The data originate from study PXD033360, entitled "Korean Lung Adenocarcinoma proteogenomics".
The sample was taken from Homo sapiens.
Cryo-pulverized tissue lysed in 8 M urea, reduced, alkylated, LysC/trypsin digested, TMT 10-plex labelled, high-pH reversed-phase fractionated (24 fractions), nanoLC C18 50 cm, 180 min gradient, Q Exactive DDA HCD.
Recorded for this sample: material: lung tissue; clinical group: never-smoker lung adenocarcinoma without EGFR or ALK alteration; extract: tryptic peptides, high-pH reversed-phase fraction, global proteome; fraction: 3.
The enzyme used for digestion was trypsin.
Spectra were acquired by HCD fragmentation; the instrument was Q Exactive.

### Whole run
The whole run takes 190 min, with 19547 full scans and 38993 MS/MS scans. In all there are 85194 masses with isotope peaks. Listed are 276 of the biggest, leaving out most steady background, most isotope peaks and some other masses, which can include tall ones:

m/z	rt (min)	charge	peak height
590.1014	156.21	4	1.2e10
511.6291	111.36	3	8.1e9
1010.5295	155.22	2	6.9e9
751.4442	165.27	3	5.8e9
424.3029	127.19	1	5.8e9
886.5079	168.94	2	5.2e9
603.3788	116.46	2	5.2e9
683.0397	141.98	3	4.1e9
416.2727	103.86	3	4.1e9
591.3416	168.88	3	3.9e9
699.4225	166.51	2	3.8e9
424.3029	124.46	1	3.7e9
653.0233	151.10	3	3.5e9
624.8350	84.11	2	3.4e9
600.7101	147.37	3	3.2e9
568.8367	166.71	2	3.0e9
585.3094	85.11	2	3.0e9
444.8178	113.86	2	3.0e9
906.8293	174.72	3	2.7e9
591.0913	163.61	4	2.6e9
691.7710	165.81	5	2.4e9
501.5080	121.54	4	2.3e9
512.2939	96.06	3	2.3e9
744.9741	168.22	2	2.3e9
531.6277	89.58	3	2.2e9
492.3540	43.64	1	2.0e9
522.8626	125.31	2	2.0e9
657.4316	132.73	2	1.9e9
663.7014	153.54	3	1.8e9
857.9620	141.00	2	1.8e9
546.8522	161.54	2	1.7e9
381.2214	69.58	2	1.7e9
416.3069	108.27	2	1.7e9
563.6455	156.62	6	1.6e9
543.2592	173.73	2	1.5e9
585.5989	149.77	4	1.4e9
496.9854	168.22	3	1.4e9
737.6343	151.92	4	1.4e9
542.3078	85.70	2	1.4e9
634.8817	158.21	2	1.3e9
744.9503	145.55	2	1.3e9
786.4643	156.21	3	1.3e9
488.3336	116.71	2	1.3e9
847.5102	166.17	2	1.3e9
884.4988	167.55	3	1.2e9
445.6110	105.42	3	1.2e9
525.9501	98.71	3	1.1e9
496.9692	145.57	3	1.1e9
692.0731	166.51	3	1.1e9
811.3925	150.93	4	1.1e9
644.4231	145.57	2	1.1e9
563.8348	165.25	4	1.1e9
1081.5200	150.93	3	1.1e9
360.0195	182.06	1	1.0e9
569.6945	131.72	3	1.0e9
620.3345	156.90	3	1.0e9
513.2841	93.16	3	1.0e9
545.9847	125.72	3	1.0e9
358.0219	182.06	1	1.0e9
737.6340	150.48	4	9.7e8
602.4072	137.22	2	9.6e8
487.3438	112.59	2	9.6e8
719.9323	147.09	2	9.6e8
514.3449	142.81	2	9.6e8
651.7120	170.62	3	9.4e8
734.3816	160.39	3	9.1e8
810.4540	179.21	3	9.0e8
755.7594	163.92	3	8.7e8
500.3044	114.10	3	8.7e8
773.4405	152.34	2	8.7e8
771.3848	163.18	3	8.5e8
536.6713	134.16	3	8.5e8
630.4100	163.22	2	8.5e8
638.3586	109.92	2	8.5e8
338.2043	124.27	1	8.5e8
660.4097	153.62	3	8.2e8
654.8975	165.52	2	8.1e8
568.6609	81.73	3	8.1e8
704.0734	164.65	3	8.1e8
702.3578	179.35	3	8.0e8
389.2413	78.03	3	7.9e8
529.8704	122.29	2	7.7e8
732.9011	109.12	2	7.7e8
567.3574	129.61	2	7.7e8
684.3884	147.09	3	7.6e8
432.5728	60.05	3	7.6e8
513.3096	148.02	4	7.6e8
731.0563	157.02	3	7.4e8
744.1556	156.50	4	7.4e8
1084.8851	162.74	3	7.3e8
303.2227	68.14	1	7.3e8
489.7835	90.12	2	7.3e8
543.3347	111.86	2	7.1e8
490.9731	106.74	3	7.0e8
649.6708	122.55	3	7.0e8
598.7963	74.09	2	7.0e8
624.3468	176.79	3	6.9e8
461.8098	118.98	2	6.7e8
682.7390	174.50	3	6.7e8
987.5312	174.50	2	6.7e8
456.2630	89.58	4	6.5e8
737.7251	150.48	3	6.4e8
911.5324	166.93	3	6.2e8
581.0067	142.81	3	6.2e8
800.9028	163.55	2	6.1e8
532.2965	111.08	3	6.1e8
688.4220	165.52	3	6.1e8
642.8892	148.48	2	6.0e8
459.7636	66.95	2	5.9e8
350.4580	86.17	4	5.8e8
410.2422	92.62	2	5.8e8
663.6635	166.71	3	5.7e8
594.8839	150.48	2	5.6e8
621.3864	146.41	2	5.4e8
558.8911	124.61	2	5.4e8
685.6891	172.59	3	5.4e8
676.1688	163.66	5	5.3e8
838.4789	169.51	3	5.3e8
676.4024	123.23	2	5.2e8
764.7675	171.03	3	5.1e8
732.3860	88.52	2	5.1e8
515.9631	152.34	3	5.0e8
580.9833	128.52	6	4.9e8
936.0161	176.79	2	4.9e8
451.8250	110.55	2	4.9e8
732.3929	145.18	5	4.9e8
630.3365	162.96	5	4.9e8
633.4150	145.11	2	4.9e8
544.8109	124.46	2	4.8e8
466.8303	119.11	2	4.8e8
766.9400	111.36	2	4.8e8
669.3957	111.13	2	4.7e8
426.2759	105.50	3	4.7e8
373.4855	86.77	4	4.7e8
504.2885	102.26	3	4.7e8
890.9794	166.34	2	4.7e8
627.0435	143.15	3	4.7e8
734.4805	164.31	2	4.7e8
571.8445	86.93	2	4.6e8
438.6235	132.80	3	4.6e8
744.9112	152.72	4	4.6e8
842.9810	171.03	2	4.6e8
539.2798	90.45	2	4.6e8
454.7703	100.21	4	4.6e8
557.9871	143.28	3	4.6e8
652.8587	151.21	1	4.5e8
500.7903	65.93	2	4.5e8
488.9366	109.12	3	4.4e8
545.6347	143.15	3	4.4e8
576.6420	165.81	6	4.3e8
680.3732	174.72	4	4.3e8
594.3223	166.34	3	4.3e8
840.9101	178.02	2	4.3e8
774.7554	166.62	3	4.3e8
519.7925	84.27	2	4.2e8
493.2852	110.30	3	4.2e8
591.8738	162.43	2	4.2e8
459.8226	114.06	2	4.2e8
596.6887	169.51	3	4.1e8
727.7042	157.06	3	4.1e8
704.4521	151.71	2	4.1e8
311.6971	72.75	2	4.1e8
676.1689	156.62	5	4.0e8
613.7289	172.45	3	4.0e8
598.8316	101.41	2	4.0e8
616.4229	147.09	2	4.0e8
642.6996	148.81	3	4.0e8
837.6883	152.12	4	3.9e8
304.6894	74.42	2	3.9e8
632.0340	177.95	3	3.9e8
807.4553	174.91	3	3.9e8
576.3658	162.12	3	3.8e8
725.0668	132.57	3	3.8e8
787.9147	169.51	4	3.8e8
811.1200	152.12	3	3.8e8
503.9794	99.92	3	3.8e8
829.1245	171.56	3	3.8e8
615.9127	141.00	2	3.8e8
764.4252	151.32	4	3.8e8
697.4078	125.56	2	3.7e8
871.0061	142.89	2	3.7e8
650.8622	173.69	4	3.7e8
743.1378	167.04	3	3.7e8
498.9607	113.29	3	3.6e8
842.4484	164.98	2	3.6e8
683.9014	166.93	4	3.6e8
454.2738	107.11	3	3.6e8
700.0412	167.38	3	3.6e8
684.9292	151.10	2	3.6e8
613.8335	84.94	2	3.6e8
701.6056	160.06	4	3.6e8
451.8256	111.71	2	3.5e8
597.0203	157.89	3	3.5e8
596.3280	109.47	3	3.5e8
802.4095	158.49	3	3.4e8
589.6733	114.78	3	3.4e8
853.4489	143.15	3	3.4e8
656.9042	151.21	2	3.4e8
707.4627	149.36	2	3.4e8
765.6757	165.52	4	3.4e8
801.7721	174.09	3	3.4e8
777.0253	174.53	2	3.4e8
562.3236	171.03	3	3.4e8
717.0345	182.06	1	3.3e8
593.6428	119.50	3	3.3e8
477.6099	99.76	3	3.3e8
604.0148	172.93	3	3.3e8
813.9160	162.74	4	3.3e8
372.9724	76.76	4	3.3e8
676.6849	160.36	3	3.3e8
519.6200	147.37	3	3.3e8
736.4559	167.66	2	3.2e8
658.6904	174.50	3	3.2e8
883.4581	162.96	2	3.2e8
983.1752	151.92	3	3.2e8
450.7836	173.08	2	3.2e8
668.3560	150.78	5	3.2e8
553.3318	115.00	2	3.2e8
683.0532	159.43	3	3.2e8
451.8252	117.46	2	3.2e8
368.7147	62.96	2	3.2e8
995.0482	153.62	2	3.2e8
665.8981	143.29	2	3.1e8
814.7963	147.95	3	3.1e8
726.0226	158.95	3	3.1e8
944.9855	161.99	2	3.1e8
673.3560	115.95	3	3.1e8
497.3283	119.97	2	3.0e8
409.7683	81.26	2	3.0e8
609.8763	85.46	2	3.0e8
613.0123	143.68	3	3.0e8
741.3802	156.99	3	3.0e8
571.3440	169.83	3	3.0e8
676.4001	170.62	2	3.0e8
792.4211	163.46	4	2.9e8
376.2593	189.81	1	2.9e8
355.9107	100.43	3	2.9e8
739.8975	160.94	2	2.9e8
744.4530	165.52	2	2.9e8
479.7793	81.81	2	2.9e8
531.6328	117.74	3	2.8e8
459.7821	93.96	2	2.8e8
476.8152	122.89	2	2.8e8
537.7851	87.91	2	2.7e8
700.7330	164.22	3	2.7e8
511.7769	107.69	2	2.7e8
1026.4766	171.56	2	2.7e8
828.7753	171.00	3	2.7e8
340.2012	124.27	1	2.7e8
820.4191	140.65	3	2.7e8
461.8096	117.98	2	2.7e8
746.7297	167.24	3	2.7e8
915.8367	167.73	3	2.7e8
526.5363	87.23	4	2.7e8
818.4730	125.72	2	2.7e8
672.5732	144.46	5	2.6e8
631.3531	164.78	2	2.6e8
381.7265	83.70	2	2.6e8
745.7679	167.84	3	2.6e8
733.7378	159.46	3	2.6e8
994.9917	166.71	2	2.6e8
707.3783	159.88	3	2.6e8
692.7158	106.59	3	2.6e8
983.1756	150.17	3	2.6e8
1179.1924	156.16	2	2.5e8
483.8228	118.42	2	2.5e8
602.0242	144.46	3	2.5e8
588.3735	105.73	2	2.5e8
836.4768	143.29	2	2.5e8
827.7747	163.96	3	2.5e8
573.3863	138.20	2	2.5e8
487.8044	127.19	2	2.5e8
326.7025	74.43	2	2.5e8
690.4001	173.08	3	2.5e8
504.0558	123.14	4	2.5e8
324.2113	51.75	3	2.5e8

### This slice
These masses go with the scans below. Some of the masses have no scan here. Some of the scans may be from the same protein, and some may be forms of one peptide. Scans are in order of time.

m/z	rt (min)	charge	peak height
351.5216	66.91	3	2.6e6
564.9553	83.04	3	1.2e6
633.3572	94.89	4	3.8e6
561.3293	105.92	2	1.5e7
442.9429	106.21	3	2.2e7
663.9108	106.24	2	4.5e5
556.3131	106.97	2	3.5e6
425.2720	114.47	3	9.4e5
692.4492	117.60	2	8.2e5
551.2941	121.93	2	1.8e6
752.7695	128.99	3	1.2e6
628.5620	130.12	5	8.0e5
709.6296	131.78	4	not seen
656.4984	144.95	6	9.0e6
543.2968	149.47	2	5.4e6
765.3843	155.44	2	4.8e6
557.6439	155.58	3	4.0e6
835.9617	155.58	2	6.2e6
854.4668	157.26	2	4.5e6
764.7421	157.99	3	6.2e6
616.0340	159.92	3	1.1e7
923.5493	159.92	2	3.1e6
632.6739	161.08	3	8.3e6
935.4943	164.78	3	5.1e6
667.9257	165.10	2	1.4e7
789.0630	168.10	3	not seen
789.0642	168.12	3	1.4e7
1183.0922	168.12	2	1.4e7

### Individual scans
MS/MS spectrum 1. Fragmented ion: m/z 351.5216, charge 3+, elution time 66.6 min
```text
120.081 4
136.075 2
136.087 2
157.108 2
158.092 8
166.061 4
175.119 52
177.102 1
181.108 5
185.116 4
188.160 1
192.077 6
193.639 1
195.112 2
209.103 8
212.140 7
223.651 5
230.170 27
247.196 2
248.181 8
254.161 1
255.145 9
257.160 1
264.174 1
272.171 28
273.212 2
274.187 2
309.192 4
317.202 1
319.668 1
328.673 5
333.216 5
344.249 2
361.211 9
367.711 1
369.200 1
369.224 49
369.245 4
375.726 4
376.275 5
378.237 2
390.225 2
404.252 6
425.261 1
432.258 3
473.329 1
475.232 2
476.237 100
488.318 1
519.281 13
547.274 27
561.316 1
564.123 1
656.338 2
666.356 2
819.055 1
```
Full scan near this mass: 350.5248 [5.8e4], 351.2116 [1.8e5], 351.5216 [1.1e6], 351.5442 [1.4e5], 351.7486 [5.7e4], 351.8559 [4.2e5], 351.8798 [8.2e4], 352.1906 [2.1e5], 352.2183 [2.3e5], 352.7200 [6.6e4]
Best candidate: (tmt)-MDAHPPR
Reliability: very high
Source protein: Gelsolin (GSN, P06396)
Annotated peaks: b2 at 476.24, y1 at 175.12, y3 at 369.22, y2 at 272.17, cleaved tag at 230.17, b3 at 547.27, a3 at 519.28, y2-NH3 at 255.15, b1 at 361.21, y1-NH3 at 158.09, internal AH at 209.10, internal AH-CO at 181.11, a1 at 333.22, y3++ at 185.12, y1-H2O at 157.11, internal PP at 195.11, y2-H2O at 254.16

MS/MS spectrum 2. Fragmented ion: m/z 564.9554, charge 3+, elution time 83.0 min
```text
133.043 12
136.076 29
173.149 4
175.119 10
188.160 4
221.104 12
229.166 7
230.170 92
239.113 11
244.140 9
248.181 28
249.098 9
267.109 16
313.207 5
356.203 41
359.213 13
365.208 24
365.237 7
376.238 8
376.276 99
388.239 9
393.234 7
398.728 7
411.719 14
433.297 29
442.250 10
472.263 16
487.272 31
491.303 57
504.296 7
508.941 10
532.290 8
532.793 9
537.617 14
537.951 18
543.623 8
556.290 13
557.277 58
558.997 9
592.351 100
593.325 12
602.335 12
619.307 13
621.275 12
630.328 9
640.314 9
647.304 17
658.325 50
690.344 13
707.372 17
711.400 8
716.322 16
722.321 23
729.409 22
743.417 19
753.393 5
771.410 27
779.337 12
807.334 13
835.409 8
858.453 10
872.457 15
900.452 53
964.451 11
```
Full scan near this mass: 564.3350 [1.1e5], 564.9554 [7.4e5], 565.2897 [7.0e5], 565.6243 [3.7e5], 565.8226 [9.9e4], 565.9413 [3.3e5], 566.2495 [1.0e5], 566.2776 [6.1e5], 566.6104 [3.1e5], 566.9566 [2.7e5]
Best candidate: (tmt)-M(ox)EDTLEHTDK(tmt)
Reliability: very high
Source protein: A-kinase anchor protein 12 (AKAP12, Q02952)
Annotated peaks: y3 at 592.35, y1 at 376.28, cleaved tag at 230.17, b3-CH4SO at 557.28, y2 at 491.30, b6-CH4SO at 900.45, b4-CH4SO at 658.33, y4-H2O++ at 356.20, b5-CH4SO at 771.41, y4++ at 365.21, b4 at 722.32, y4 at 729.41, b3 at 621.28, b6 at 964.45, y5 at 858.45, b2-CH4SO at 442.25, b5 at 835.41, y4-H2O at 711.40, p-CH4SO+++ at 543.62

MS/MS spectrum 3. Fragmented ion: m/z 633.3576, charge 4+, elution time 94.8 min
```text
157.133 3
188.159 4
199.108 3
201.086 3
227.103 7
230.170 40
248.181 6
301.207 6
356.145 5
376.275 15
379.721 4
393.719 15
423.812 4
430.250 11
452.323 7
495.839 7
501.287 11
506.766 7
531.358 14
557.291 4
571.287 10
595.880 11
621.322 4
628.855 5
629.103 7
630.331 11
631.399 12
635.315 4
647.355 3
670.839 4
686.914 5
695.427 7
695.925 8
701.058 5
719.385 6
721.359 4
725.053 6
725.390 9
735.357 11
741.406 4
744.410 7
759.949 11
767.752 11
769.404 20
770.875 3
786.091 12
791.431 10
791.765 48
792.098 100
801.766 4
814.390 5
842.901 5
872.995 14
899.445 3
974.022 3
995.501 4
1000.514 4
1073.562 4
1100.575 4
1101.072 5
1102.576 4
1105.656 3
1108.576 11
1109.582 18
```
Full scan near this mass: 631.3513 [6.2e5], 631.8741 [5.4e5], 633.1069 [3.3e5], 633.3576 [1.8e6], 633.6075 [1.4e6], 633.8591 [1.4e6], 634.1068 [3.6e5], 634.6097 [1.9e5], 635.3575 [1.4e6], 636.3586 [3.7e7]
Best candidate: (tmt)-AEAERPEEQAEASGLK(tmt)K(tmt)
Reliability: very high
Source protein: A-kinase anchor protein 12 (AKAP12, Q02952)
Annotated peaks: cleaved tag at 230.17, b5-NH3 at 769.40, y1 at 376.28, b5++ at 393.72, y6++ at 531.36, y12++ at 873.00, y8++ at 631.40, b2 at 430.25, y7++ at 595.88, b4 at 630.33, y10++ at 759.95, b3 at 501.29, b11++ at 735.36, b8++ at 571.29, y9++ 13C at 695.93, y5++ at 495.84, b7++ at 506.77, y4++ at 452.32, y9++ at 695.43, internal PE at 227.10, p-NH3++++ at 629.10, b1 at 301.21, y9-NH3++ at 686.91, y15+++ at 701.06, b13++ at 814.39, p-H2O++++ at 628.86, internal PEE at 356.15, b14++ at 842.90, b9++ at 635.32, y3++ at 423.81, b7-NH3 at 995.50, b10++ at 670.84, b12++ at 770.88, b15++ at 899.45, internal EA at 201.09, internal PE-CO at 199.11

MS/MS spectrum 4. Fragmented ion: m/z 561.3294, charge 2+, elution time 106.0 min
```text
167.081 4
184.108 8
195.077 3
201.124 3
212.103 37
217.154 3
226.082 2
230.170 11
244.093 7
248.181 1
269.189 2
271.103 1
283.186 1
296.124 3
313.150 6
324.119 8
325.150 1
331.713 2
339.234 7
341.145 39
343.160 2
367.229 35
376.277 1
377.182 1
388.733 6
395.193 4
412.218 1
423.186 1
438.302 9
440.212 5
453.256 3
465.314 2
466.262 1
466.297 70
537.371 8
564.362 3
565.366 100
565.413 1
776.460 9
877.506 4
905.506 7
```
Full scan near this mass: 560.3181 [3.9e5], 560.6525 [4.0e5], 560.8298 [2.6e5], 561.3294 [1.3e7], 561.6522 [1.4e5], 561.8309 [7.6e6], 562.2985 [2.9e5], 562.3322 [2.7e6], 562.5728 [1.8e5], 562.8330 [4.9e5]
Best candidate: (tmt)-HVVPNEVV
Reliability: high
Source protein: Gelsolin (GSN, P06396)
Annotated peaks: b3 at 565.37, b2 at 466.30, internal PNE at 341.15, internal PN at 212.10, b1 at 367.23, cleaved tag at 230.17, b5 at 776.46, a2 at 438.30, a3 at 537.37, internal PN-CO at 184.11, b6 at 905.51, a1 at 339.23, internal NE at 244.09, b5++ at 388.73, internal VPNE at 440.21, a6 at 877.51, b6++ at 453.26, y2 at 217.15, internal NE-H2O at 226.08, internal NEV at 343.16, b4++ at 331.71, internal NEV-H2O at 325.15

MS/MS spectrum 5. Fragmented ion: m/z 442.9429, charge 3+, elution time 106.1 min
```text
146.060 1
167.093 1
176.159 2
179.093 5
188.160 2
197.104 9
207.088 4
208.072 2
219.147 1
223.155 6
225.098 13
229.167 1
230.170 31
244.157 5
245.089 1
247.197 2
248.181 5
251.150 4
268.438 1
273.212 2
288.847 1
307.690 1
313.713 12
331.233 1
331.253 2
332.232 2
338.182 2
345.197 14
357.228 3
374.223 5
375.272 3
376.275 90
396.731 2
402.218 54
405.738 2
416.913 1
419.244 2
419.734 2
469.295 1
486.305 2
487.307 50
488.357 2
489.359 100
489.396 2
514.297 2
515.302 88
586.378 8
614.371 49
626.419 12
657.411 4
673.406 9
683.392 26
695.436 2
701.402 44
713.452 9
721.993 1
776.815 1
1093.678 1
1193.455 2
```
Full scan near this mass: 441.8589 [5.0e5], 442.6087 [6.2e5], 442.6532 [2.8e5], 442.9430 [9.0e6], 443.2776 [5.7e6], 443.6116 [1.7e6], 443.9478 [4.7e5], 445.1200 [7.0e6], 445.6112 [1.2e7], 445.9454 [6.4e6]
Best candidate: (tmt)-DGIVSHLK(tmt)
Reliability: very high
Source protein: Protein disulfide-isomerase A3 (PDIA3, P30101)
Annotated peaks: y2 at 489.36, y1 at 376.28, b3 at 515.30, b2 at 402.22, a3 at 487.31, b4 at 614.37, b5 at 701.40, cleaved tag at 230.17, b5-H2O at 683.39, b1 at 345.20, internal SH at 225.10, y3 at 626.42, y3++ at 313.71, a5 at 673.41, y4 at 713.45, internal SH-CO at 197.10, a4 at 586.38, internal HL-CO at 223.16, a2 at 374.22, internal HL at 251.15, internal SH-H2O at 207.09, y4++ at 357.23, internal SHL at 338.18, b6++ at 419.73, y4-H2O at 695.44

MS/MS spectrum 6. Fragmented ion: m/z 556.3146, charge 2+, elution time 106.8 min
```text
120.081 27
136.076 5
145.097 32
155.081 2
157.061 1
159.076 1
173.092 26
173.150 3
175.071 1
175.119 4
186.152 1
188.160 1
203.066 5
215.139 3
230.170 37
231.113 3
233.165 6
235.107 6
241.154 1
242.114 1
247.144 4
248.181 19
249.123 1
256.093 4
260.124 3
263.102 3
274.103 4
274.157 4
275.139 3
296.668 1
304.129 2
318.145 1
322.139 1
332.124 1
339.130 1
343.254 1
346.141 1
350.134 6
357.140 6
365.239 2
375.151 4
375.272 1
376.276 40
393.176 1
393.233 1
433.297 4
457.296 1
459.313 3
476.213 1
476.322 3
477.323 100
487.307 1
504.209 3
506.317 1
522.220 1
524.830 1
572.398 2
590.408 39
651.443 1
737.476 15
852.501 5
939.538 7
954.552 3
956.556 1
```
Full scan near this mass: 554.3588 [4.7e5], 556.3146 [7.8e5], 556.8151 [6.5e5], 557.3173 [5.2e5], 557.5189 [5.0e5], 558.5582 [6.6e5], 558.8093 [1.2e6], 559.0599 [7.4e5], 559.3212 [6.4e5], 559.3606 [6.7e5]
Best candidate: TASDFITK(tmt)
Reliability: very high
Source protein: Gelsolin (GSN, P06396)
Annotated peaks: y2 at 477.32, y1 at 376.28, y3 at 590.41, cleaved tag at 230.17, a2 at 145.10, Imm-F at 120.08, b2 at 173.09, y4 at 737.48, y6 at 939.54, internal SDF at 350.13, b4-H2O at 357.14, internal DF-CO at 235.11, y5 at 852.50, internal SD at 203.07, b4 at 375.15, internal ASD at 274.10, internal ASD-H2O at 256.09, internal DF at 263.10, b3 at 260.12, y2-H2O at 459.31, internal IT at 215.14, b5-H2O at 504.21, b2-H2O at 155.08, y3-H2O at 572.40, internal SDF-H2O at 332.12, internal SD-CO at 175.07, internal AS at 159.08, b5 at 522.22, b3-H2O at 242.11

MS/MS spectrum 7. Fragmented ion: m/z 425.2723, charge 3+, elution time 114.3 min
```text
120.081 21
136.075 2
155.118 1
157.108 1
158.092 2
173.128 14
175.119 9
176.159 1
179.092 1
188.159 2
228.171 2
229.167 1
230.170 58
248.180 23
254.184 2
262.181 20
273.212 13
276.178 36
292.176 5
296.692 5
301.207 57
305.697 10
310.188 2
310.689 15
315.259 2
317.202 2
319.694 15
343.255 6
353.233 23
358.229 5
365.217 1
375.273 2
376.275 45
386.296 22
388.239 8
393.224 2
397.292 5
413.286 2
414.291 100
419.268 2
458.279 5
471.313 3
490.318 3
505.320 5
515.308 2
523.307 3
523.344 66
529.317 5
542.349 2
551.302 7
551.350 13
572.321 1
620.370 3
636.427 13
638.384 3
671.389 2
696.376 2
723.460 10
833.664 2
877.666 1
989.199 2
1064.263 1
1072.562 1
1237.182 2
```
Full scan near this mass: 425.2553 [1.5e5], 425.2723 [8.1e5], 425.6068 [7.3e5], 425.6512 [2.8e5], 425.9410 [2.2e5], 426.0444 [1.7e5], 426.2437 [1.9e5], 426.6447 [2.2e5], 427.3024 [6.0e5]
Best candidate: (tmt)-AIHSIFK(tmt)
Reliability: very high
Source protein: CST complex subunit STN1 (STN1, Q9H668)
Annotated peaks: b2 at 414.29, y2 at 523.34, cleaved tag at 230.17, b1 at 301.21, y1 at 376.28, b3++ at 276.18, a2 at 386.30, Imm-F at 120.08, b4-H2O++ at 310.69, b4++ at 319.69, b3 at 551.35, a1 at 273.21, y3 at 636.43, y4 at 723.46, b4 at 638.38, b4-H2O at 620.37, p-H2O+++ at 419.27

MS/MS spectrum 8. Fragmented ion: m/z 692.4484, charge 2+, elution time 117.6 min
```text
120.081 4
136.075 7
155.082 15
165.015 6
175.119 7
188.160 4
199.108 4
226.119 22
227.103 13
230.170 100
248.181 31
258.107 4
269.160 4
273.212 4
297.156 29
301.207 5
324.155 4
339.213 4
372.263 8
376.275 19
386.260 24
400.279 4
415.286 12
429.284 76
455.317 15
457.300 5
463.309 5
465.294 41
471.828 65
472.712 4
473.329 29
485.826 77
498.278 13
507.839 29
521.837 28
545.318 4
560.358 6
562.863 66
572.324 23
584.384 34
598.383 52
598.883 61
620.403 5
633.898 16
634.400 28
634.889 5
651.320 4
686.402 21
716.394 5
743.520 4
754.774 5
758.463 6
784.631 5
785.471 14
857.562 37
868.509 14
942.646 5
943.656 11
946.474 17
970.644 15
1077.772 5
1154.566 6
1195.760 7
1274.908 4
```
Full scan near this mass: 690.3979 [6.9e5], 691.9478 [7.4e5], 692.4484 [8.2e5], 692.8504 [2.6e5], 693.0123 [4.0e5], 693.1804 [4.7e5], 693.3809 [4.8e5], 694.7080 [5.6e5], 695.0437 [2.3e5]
Best candidate: none found

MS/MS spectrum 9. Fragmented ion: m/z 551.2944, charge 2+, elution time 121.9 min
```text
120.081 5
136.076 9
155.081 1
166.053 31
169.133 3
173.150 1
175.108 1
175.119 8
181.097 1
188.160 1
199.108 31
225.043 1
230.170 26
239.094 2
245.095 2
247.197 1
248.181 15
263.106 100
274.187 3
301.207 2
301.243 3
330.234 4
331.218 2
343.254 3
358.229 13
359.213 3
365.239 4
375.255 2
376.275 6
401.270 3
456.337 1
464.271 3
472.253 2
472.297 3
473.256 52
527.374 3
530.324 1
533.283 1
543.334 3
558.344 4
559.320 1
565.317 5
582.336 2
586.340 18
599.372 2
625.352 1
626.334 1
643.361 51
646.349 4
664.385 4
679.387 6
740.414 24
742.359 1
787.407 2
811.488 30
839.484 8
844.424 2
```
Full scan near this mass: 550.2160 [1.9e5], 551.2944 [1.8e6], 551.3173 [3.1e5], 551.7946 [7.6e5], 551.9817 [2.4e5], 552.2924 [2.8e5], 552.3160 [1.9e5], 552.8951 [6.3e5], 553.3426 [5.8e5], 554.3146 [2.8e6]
Best candidate: (tmt)-QDLGPVPM(ox)
Reliability: very high
Source protein: HLA class II histocompatibility antigen gamma chain (CD74, P04233)
Annotated peaks: y2 at 263.11, b2 at 473.26, b4 at 643.36, y1 at 166.05, y2-CH4SO at 199.11, a6 at 811.49, cleaved tag at 230.17, b5 at 740.41, b3 at 586.34, b1 at 358.23, b6 at 839.48, a3 at 558.34, a1 at 330.23, y2-H2O at 245.10, b4-H2O at 625.35, internal GP at 155.08, b4-NH3 at 626.33

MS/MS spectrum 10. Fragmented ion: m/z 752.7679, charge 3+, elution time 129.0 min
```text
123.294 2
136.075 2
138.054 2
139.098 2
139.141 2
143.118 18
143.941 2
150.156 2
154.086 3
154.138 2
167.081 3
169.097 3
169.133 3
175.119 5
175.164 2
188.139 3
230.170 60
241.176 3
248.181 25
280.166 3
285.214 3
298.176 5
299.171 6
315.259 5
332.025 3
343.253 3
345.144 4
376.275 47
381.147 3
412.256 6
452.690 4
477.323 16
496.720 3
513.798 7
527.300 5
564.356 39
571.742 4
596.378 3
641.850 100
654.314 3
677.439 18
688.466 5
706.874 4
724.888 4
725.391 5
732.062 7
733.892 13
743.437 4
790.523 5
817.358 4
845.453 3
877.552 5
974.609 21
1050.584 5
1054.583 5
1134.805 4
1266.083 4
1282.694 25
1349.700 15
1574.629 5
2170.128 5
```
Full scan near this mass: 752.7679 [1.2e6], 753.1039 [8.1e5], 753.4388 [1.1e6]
Best candidate: (tmt)-GGPRPVSSSIDPSLLSTK(tmt)
Reliability: high
Source protein: Neuron navigator 1 (NAV1, Q8NEY1)
Annotated peaks: b11++ at 641.85, cleaved tag at 230.17, y1 at 376.28, y3 at 564.36, b11 at 1282.69, y7 at 974.61, y4 at 677.44, y2 at 477.32, b13++ at 733.89, internal PSL at 298.18, b13-H2O++ 13C at 725.39, y5 at 790.52, y6 at 877.55, b9 at 1054.58, b13-H2O++ at 724.89, internal PSL-H2O at 280.17

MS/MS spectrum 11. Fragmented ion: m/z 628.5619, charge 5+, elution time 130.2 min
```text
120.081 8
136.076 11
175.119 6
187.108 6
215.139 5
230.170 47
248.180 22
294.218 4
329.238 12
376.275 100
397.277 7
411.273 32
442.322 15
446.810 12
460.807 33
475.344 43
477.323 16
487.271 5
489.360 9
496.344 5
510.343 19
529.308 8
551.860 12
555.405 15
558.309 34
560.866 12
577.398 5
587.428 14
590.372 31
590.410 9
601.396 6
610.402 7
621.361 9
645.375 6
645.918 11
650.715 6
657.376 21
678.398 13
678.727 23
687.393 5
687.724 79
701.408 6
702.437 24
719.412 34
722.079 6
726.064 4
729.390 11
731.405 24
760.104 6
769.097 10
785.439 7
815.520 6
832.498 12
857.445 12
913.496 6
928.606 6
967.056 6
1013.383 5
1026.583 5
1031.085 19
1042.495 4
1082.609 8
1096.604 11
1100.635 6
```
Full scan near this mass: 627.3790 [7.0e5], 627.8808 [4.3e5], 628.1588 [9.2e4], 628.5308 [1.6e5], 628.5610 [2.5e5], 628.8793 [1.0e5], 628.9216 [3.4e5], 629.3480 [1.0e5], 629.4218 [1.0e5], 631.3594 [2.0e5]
Best candidate: (tmt)-K(tmt)PHVVTVAGENRDAQMLIEDVK(tmt) as its M+2 isotope
Reliability: very high
Source protein: Transcription elongation factor SPT6 (SUPT6H, Q7KZ85)
Annotated peaks: y1 at 376.28, b15+++ at 687.72, cleaved tag at 230.17, y2 at 475.34, y4 at 719.41, b4++ at 460.81, b3++ at 411.27, y3 at 590.37, b16+++ at 731.41, b15++ at 1031.09, b5++ at 510.34, b1 at 587.43, b6++ at 560.87, b6-H2O++ at 551.86, y5 at 832.50, b8++ at 645.92, b16++ at 1096.60, b17+++ at 769.10, b13+++ at 621.36, b7++ at 610.40, b7-H2O++ at 601.40, y4-H2O at 701.41, b14++ at 967.06, b1++ at 294.22

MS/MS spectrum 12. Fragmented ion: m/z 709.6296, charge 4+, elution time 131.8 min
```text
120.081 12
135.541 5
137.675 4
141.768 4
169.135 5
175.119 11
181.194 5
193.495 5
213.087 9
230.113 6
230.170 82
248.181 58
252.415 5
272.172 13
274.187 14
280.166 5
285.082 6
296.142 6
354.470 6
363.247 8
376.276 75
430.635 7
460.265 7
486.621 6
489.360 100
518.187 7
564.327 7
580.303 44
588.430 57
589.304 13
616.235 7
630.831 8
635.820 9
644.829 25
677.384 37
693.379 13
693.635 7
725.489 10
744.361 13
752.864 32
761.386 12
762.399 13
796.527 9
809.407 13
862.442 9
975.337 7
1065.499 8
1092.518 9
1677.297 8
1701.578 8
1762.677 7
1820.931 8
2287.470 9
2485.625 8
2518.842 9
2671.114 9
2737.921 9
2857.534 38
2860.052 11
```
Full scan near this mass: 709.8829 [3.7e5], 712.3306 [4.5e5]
Best candidate: (tmt)-TEETATEM(ox)LTSELQTQAHVIK(tmt) as its M+1 isotope
Reliability: high
Source protein: A-kinase anchor protein 12 (AKAP12, Q02952)
Annotated peaks: y2 at 489.36, cleaved tag at 230.17, y1 at 376.28, y3 at 588.43, b3 at 589.30, p-CH4SO++++ at 693.38, b5 at 761.39, y4 at 725.49, y5 at 796.53, b6 at 862.44, y4++ at 363.25, b2 at 460.27, p-CH4SO++++ 13C at 693.64

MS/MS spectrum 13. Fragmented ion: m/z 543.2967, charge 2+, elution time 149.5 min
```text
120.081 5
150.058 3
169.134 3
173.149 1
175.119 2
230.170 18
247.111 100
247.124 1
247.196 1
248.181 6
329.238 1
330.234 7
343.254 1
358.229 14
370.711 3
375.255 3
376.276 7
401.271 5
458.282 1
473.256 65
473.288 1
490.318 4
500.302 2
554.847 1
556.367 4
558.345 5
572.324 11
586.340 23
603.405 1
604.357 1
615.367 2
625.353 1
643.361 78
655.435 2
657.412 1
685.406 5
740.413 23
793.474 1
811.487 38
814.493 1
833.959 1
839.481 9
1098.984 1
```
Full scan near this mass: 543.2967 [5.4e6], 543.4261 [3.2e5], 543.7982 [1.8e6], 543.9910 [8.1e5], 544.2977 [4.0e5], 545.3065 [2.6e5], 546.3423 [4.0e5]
Compared with scan 9, the neutral mass is about 16.00 Da lighter. The peaks in common include scan 9's b1, b2, b3, b4, b5 and b6. Moved by the same mass: that scan's y1 to 150.06, y2 to 247.11.
Best candidate: (tmt)-QDLGPVPM
Reliability: very high
Source protein: HLA class II histocompatibility antigen gamma chain (CD74, P04233)
Annotated peaks: y2 at 247.11, b4 at 643.36, b2 at 473.26, a6 at 811.49, b3 at 586.34, b5 at 740.41, cleaved tag at 230.17, b1 at 358.23, b6 at 839.48, a1 at 330.23, a3 at 558.35, y1 at 150.06, a4 at 615.37, b4-H2O at 625.35

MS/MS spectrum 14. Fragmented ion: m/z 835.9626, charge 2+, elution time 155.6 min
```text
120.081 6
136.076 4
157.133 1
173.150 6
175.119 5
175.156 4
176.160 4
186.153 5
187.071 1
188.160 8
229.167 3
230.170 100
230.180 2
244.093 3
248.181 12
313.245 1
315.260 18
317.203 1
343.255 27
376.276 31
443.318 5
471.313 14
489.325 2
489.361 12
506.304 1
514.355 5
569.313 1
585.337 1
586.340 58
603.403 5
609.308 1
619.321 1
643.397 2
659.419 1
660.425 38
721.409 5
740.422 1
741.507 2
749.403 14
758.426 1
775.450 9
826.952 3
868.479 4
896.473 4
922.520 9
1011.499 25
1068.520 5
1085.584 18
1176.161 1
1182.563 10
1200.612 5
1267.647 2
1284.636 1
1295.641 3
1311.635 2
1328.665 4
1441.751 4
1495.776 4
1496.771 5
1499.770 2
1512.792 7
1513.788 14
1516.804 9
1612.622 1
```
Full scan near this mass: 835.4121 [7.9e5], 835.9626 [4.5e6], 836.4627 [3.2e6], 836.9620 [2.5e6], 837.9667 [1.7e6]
Best candidate: (tmt)-LQDYFDGNLK(tmt)
Reliability: very high
Source protein: Protein disulfide-isomerase A3 (PDIA3, P30101)
Annotated peaks: cleaved tag at 230.17, b3 at 586.34, y4 at 660.43, y1 at 376.28, b1 at 343.26, b6 at 1011.50, a1 at 315.26, y7 at 1085.58, b4 at 749.40, b2 at 471.31, y2 at 489.36, b8 at 1182.56, y5 at 775.45, y6 at 922.52, Imm-F at 120.08, b7 at 1068.52, y3 at 603.40, a2 at 443.32, a4 at 721.41, y8 at 1200.61, b5 at 896.47, Imm-Y at 136.08, y9 at 1328.67, a5 at 868.48, b9 at 1295.64, internal QD at 244.09, p-H2O++ at 826.95, y4-NH3 at 643.40, a9 at 1267.65, y9-NH3 at 1311.64, y5-NH3 at 758.43, b3-NH3 at 569.31

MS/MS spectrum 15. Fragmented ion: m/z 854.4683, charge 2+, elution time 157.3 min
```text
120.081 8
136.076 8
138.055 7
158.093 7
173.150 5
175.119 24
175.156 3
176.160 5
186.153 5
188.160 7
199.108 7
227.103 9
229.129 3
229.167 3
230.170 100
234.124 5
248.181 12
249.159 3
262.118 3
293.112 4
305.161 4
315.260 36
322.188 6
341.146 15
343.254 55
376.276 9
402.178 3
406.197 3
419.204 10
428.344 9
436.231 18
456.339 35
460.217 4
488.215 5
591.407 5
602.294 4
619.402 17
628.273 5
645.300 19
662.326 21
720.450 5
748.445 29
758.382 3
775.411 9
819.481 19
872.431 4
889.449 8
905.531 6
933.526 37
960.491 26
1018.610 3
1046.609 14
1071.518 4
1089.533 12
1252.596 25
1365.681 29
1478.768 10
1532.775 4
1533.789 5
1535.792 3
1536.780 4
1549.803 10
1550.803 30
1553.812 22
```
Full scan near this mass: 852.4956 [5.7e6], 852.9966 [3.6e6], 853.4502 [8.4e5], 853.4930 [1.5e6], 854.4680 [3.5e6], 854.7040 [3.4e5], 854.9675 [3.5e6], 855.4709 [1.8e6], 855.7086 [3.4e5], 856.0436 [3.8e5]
Best candidate: (tmt)-LLYEANLPENFR
Reliability: very high
Source protein: Stromal membrane-associated protein 1 (SMAP1, Q8IYB5)
Annotated peaks: cleaved tag at 230.17, b1 at 343.25, b6 at 933.53, a1 at 315.26, b2 at 456.34, b4 at 748.45, y11 at 1365.68, y8 at 960.49, y10 at 1252.60, y1 at 175.12, y5 at 662.33, b5 at 819.48, y5-NH3 at 645.30, y3 at 436.23, b3 at 619.40, internal PEN at 341.15, b7 at 1046.61, y9 at 1089.53, y3-NH3 at 419.20, y6 at 775.41, a2 at 428.34, internal PE at 227.10, Imm-F at 120.08, Imm-Y at 136.08, y7 at 889.45, internal PE-CO at 199.11, y1-NH3 at 158.09, a6 at 905.53, y2 at 322.19, a4 at 720.45, a3 at 591.41, internal NF-CO at 234.12, internal PENF at 488.22, y9-H2O at 1071.52, y7-NH3 at 872.43, y2-NH3 at 305.16, internal YE at 293.11, a7 at 1018.61, internal NF at 262.12, y6-NH3 at 758.38, internal LYE at 406.20

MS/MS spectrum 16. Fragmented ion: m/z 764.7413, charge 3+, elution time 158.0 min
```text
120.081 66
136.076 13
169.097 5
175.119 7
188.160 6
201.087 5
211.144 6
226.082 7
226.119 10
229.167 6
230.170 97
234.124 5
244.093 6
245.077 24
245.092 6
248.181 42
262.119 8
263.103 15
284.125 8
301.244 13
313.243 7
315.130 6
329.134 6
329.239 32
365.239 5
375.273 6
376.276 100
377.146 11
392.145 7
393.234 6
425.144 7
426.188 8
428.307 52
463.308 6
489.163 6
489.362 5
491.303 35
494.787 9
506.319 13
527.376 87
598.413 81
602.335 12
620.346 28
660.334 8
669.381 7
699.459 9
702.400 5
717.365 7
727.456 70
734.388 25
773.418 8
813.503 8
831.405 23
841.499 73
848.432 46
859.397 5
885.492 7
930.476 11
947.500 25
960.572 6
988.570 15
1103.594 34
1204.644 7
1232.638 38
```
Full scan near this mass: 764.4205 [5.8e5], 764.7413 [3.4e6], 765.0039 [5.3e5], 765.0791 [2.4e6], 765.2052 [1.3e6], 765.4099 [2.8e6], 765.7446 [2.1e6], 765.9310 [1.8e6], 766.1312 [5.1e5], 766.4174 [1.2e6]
Best candidate: (tmt)-VVVAENFDEIVNNEN(deam)K(tmt)
Reliability: very high
Source protein: Protein disulfide-isomerase A3 (PDIA3, P30101)
Annotated peaks: y1 at 376.28, cleaved tag at 230.17, b3 at 527.38, b4 at 598.41, b6 at 841.50, b5 at 727.46, Imm-F at 120.08, b2 at 428.31, y5 at 848.43, b9 at 1232.64, y2 at 491.30, b8 at 1103.59, b1 at 329.24, y3 at 620.35, y4 at 734.39, y6 at 947.50, internal DE at 245.08, y5-NH3 at 831.41, internal FD at 263.10, b7 at 988.57, a1 at 301.24, y3-H2O at 602.34, y6-NH3 at 930.48, internal NFD at 377.15, a5 at 699.46, internal NF at 262.12, a6 at 813.50, y4-NH3 at 717.37, a9 at 1204.64, internal FDE at 392.15, internal EN-H2O at 226.08, internal EN at 244.09, a7 at 960.57, internal AEN at 315.13, internal NF-CO at 234.12, internal AE at 201.09

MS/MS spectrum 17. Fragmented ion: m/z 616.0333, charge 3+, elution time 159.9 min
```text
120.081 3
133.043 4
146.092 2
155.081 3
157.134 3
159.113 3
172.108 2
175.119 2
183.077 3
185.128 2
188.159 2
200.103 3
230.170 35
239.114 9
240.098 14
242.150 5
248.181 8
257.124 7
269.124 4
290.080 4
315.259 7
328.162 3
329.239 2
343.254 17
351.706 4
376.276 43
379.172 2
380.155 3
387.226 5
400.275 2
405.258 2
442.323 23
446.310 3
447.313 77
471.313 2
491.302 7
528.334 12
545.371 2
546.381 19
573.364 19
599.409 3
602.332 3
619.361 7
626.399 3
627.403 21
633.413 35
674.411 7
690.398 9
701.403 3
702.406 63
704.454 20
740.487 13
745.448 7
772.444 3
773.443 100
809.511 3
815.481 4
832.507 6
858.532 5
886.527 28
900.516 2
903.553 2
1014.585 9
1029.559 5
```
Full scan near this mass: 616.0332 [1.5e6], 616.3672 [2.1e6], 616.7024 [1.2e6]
Best candidate: (tmt)-IVMEAIQQASVAK(tmt)
Reliability: very high
Source protein: Polyribonucleotide nucleotidyltransferase 1, mitochondrial (PNPT1, Q8TCS8)
Annotated peaks: b5 at 773.44, y2 at 447.31, b4 at 702.41, y1 at 376.28, y4 at 633.41, cleaved tag at 230.17, b6 at 886.53, b2 at 442.32, y5 at 704.45, b3 at 573.36, y3 at 546.38, b1 at 343.25, b7 at 1014.59, a1 at 315.26, a5 at 745.45, a4 at 674.41, internal QQ at 257.12, y6 at 832.51, a6 at 858.53, internal IQ at 242.15, y6-NH3 at 815.48, internal AI-CO at 157.13, internal QQA at 328.16, internal QA at 200.10, internal AI at 185.13, a3 at 545.37, internal QA-CO at 172.11

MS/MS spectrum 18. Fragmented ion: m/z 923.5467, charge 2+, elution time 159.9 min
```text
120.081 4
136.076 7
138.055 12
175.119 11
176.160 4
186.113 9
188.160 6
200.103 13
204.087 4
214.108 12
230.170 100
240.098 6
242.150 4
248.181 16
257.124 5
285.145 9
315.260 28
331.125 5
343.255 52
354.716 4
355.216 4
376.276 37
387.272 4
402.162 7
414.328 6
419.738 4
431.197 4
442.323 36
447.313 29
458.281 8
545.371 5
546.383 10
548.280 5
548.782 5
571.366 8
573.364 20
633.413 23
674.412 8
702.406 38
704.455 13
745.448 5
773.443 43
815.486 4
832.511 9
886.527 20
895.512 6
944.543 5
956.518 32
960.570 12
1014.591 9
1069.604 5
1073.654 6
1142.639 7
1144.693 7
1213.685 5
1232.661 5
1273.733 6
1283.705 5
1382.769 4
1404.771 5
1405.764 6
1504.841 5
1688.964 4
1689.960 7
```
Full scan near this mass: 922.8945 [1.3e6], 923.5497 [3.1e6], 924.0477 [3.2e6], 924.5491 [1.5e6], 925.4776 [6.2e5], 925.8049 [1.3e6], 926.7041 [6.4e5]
Same neutral mass as scan 17, in a different charge state and at about the same time. The peaks in common include that scan's b6, b7, y1, y2, y3, y4, y5 and y6.
Best candidate: (tmt)-IVMEAIQQASVAK(tmt)
Reliability: very high
Source protein: Polyribonucleotide nucleotidyltransferase 1, mitochondrial (PNPT1, Q8TCS8)
Annotated peaks: cleaved tag at 230.17, b1 at 343.26, b5 at 773.44, b4 at 702.41, y1 at 376.28, b2 at 442.32, y2 at 447.31, a1 at 315.26, y4 at 633.41, b3 at 573.36, b6 at 886.53, internal QA at 200.10, y5 at 704.46, y7 at 960.57, y3 at 546.38, b7 at 1014.59, y6 at 832.51, a4 at 674.41, y9 at 1144.69, b8 at 1142.64, a2 at 414.33, y11 13C at 1405.76, y8 at 1073.65, y10 at 1273.73, y11 at 1404.77, b9 at 1213.69, a3 at 545.37, internal QQ at 257.12, a5 at 745.45, internal IQ at 242.15, y6-NH3 at 815.49, internal VMEA at 431.20, b11-NH3 at 1382.77

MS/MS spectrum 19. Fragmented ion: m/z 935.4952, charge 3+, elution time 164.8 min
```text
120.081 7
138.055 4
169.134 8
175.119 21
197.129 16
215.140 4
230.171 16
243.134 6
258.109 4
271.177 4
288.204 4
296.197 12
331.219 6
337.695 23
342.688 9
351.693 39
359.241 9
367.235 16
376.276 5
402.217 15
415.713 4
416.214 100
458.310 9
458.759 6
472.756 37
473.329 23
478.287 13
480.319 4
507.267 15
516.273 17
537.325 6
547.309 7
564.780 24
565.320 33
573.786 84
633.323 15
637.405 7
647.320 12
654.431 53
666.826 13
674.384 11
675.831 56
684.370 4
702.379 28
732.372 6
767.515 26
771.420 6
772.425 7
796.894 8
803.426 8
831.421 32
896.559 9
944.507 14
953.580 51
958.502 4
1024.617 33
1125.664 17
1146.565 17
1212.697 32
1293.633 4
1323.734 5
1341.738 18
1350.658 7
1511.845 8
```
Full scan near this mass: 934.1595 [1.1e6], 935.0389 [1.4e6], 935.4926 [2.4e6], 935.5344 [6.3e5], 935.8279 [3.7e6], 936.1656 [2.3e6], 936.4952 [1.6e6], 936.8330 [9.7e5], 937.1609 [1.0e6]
Best candidate: (tmt)-TFSHELSDFGLESTAGEIPVVAIR
Reliability: very high
Source protein: Protein disulfide-isomerase A3 (PDIA3, P30101)
Annotated peaks: b5++ at 416.21, b8++ at 573.79, b10++ at 675.83, y6 at 654.43, y9 at 953.58, b4++ at 351.69, b6++ at 472.76, y10 at 1024.62, b3 at 565.32, b5 at 831.42, y12 at 1212.70, b4 at 702.38, y7 at 767.52, b8-H2O++ at 564.78, y1 at 175.12, y13 at 1341.74, b7++ at 516.27, y11 at 1125.66, b8 at 1146.57, internal PVVA at 367.24, internal PV at 197.13, cleaved tag at 230.17, b7-H2O++ at 507.27, b6 at 944.51, b2 at 478.29, b10-H2O++ at 666.83, b9++ at 647.32, internal PVV at 296.20, a4 at 674.38, y8 at 896.56, y3 at 359.24, b4-H2O++ at 342.69, y4 at 458.31, y15 at 1511.85, internal PV-CO at 169.13, b12++ at 796.89, a5 at 803.43, b10 at 1350.66, Imm-F at 120.08, y6-NH3 at 637.41, b3-H2O at 547.31, b1 at 331.22, a3 at 537.33, b11++ at 732.37, internal EL at 243.13, y13-H2O at 1323.73, internal PVVAI at 480.32, internal AGE at 258.11, y2 at 288.20, b9 at 1293.63, b4-H2O at 684.37, internal EL-CO at 215.14, y2-NH3 at 271.18

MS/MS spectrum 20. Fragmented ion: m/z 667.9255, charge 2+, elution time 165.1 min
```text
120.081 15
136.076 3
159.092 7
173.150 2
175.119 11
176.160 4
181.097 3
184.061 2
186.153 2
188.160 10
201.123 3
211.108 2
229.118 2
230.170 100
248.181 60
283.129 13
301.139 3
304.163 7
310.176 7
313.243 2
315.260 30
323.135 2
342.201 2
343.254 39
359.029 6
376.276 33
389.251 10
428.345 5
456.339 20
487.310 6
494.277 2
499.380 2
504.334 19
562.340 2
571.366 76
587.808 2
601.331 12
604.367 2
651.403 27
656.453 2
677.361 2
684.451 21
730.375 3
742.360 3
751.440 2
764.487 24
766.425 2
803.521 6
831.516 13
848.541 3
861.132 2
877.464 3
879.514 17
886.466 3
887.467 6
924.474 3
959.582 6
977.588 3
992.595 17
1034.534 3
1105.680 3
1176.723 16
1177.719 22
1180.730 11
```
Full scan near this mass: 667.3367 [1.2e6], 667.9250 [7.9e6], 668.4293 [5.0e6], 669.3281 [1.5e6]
Best candidate: (tmt)-LIDIFQK(tmt)
Reliability: very high
Source protein: Cyclic GMP-AMP phosphodiesterase SMPDL3A (SMPDL3A, Q92484)
Annotated peaks: cleaved tag at 230.17, b3 at 571.37, b1 at 343.25, y1 at 376.28, a1 at 315.26, y3 at 651.40, y4 at 764.49, b4 at 684.45, b2 at 456.34, y2 at 504.33, y5 at 879.51, y6 at 992.60, Imm-F at 120.08, b5 at 831.52, a5 at 803.52, b6 at 959.58, y2-NH3 at 487.31, a2 at 428.35, internal ID-CO at 201.12, internal ID at 229.12, a4 at 656.45, internal IDI at 342.20

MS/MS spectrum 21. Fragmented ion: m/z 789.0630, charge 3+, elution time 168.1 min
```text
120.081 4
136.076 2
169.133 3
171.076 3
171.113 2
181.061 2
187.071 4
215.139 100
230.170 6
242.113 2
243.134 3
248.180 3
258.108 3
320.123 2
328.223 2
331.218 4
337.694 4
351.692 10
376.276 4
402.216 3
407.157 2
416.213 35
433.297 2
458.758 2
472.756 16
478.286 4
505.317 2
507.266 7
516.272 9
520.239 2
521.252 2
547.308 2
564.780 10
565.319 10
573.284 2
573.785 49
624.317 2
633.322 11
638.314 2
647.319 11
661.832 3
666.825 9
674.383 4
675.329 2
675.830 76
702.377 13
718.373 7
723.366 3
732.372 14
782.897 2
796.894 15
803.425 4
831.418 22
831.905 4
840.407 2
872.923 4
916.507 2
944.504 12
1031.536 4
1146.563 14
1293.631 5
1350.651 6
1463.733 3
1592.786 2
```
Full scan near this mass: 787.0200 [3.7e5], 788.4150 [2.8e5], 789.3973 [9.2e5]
Against scan 19, this peptide measures about 439.30 Da lighter. Recurring here: scan 19's b8, b8++, b9, b9++, b10, b10++, b11++ and b12++. Moved by the same mass: scan 19's y6 to 215.14 (y2 here), y7 to 328.22 (y3 here).
Best candidate: (tmt)-TFSHELSDFGLESTAGEIPV
Reliability: very high
Source protein: Protein disulfide-isomerase A3 (PDIA3, P30101)
Annotated peaks: y2 at 215.14, b10++ at 675.83, b8++ at 573.79, b5++ at 416.21, b5 at 831.42, b6++ at 472.76, b12++ at 796.89, b8 at 1146.56, b11++ at 732.37, b4 at 702.38, b6 at 944.50, b9++ at 647.32, b8-H2O++ at 564.78, b4++ at 351.69, b3 at 565.32, b10-H2O++ at 666.83, b7++ at 516.27, b7-H2O++ at 507.27, cleaved tag at 230.17, b10 at 1350.65, b9 at 1293.63, b2 at 478.29, a5 at 803.43, internal GE at 187.07, a4 at 674.38, b1 at 331.22, b7 at 1031.54, Imm-F at 120.08, b11 at 1463.73, internal EL at 243.13, internal AGE at 258.11, b11-H2O++ at 723.37, internal GL at 171.11, b12 at 1592.79, b13++ at 840.41, b9-H2O++ at 638.31, internal SDFG at 407.16, internal DFG at 320.12, y3 at 328.22, b3-H2O at 547.31, a6 at 916.51

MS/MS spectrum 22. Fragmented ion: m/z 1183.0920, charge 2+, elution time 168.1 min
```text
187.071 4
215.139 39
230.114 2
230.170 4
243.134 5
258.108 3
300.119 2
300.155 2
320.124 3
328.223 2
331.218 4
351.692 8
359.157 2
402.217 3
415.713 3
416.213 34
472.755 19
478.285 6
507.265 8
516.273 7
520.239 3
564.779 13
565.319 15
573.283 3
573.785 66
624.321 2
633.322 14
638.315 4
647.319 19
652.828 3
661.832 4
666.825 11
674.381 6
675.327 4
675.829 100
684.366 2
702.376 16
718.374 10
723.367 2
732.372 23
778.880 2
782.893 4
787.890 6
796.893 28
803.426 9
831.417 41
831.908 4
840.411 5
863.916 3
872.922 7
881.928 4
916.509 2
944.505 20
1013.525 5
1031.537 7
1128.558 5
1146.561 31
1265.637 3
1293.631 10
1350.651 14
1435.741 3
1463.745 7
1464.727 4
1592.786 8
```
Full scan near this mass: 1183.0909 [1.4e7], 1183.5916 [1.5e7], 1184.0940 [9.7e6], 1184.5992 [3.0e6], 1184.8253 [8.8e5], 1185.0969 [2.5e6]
Same neutral mass as scan 21, in a different charge state and at about the same time. Recurring here: scan 21's b10++, b11, b11++, b12, b12++, b13++, y2 and y3.
Best candidate: (tmt)-TFSHELSDFGLESTAGEIPV
Reliability: very high
Source protein: Protein disulfide-isomerase A3 (PDIA3, P30101)
Annotated peaks: b10++ at 675.83, b5 at 831.42, y2 at 215.14, b8 at 1146.56, b12++ at 796.89, b11++ at 732.37, b6 at 944.51, b4 at 702.38, b3 at 565.32, b10 at 1350.65, b10-H2O++ at 666.83, b9 at 1293.63, a5 at 803.43, b12 at 1592.79, b11 at 1463.75, b7 at 1031.54, a4 at 674.38, b2 at 478.29, b12-H2O++ at 787.89, b13++ at 840.41, b8-H2O at 1128.56, internal EL at 243.13, b7-H2O at 1013.53, internal GE at 187.07, b14-H2O++ at 881.93, b1 at 331.22, cleaved tag at 230.17, a11 at 1435.74, internal AGE at 258.11, a9 at 1265.64, internal DFG at 320.12, b4-H2O at 684.37, internal TAG at 230.11, internal TAGE at 359.16, y3 at 328.22, b11-H2O++ at 723.37, a6 at 916.51, internal GLE at 300.16

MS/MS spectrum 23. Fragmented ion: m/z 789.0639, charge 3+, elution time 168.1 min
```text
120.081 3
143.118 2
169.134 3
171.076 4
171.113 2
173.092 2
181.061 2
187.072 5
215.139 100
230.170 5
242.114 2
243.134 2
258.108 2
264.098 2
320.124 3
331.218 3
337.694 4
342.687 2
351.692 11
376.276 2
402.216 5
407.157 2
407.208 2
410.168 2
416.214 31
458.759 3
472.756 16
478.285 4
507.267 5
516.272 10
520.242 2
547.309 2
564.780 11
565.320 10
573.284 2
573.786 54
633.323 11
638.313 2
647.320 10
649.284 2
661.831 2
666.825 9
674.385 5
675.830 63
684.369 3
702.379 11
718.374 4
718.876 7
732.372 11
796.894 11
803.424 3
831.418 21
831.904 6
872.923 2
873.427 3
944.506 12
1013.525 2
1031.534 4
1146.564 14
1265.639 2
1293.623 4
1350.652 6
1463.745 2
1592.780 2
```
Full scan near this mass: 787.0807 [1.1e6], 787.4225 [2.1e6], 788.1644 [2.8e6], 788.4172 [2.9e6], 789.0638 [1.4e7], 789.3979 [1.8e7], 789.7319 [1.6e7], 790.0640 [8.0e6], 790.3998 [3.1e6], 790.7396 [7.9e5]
The same neutral mass as scan 22, at another charge and at about the same time. Shared peaks include scan 22's b9, b10, b10++, b11, b11++, b12, b12++ and y2.
Best candidate: (tmt)-TFSHELSDFGLESTAGEIPV
Reliability: very high
Source protein: Protein disulfide-isomerase A3 (PDIA3, P30101)
Annotated peaks: y2 at 215.14, b10++ at 675.83, b8++ at 573.79, b5++ at 416.21, b5 at 831.42, b6++ at 472.76, b8 at 1146.56, b6 at 944.51, b12++ at 796.89, b4++ at 351.69, b11++ at 732.37, b8-H2O++ at 564.78, b4 at 702.38, b9++ at 647.32, b3 at 565.32, b7++ at 516.27, b10-H2O++ at 666.83, b10 at 1350.65, b7-H2O++ at 507.27, a4 at 674.39, internal GE at 187.07, cleaved tag at 230.17, b7 at 1031.53, b9 at 1293.62, b2 at 478.29, a5 at 803.42, b1 at 331.22, Imm-F at 120.08, internal DFG at 320.12, b4-H2O at 684.37, internal EL at 243.13, internal TA at 173.09, internal AGE at 258.11, b11 at 1463.75, b9-H2O++ at 638.31, b7-H2O at 1013.53, internal GL at 171.11, internal SDFG at 407.16, b4-H2O++ at 342.69, internal GL-CO at 143.12, b3-H2O at 547.31, b5-H2O++ at 407.21, a9 at 1265.64, b12 at 1592.78

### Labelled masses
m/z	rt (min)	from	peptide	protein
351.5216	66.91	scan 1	(tmt)-MDAHPPR	GSN
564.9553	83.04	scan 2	(tmt)-M(ox)EDTLEHTDK(tmt)	AKAP12
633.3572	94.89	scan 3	(tmt)-AEAERPEEQAEASGLK(tmt)K(tmt)	AKAP12
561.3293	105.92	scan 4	(tmt)-HVVPNEVV	GSN
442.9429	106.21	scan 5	(tmt)-DGIVSHLK(tmt)	PDIA3
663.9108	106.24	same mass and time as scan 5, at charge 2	(tmt)-DGIVSHLK(tmt)	PDIA3
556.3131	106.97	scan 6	TASDFITK(tmt)	GSN
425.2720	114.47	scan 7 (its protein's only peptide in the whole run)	(tmt)-AIHSIFK(tmt)	STN1 (rests on one peptide)
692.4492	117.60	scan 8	unknown	-
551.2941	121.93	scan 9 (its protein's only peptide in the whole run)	(tmt)-QDLGPVPM(ox)	CD74 (rests on one peptide)
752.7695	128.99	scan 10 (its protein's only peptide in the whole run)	(tmt)-GGPRPVSSSIDPSLLSTK(tmt)	NAV1 (rests on one peptide)
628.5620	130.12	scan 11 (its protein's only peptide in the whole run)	(tmt)-K(tmt)PHVVTVAGENRDAQMLIEDVK(tmt) as its M+2 isotope	SUPT6H (rests on one peptide)
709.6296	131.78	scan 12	(tmt)-TEETATEM(ox)LTSELQTQAHVIK(tmt) as its M+1 isotope	AKAP12
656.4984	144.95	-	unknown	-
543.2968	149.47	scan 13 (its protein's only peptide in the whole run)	(tmt)-QDLGPVPM	CD74 (rests on one peptide)
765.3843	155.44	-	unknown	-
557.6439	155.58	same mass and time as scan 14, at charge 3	(tmt)-LQDYFDGNLK(tmt)	PDIA3
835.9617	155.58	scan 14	(tmt)-LQDYFDGNLK(tmt)	PDIA3
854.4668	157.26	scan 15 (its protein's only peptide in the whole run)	(tmt)-LLYEANLPENFR	SMAP1 (rests on one peptide)
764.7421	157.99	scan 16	(tmt)-VVVAENFDEIVNNEN(deam)K(tmt)	PDIA3
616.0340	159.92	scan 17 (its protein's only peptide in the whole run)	(tmt)-IVMEAIQQASVAK(tmt)	PNPT1 (rests on one peptide)
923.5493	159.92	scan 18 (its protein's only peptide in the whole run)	(tmt)-IVMEAIQQASVAK(tmt)	PNPT1 (rests on one peptide)
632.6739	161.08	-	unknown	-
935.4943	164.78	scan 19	(tmt)-TFSHELSDFGLESTAGEIPVVAIR	PDIA3
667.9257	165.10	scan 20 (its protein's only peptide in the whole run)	(tmt)-LIDIFQK(tmt)	SMPDL3A (rests on one peptide)
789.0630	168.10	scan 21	(tmt)-TFSHELSDFGLESTAGEIPV	PDIA3
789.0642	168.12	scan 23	(tmt)-TFSHELSDFGLESTAGEIPV	PDIA3
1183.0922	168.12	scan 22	(tmt)-TFSHELSDFGLESTAGEIPV	PDIA3

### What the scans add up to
- Scans 1, 4 and 6: 3 peptides of Gelsolin (GSN, P06396). These scans cover residues 178-185, 361-368 and 662-668 of its 782 residues.
- Scans 2, 3 and 12: 3 peptides of A-kinase anchor protein 12 (AKAP12, Q02952). These scans cover residues 1072-1088, 1239-1248 and 1564-1584 of its 1782 residues.
- Scans 5, 14, 16, 19, 21, 22 and 23: 5 peptides of Protein disulfide-isomerase A3 (PDIA3, P30101). These scans cover residues 122-129, 306-329, 353-362 and 380-395 of its 505 residues.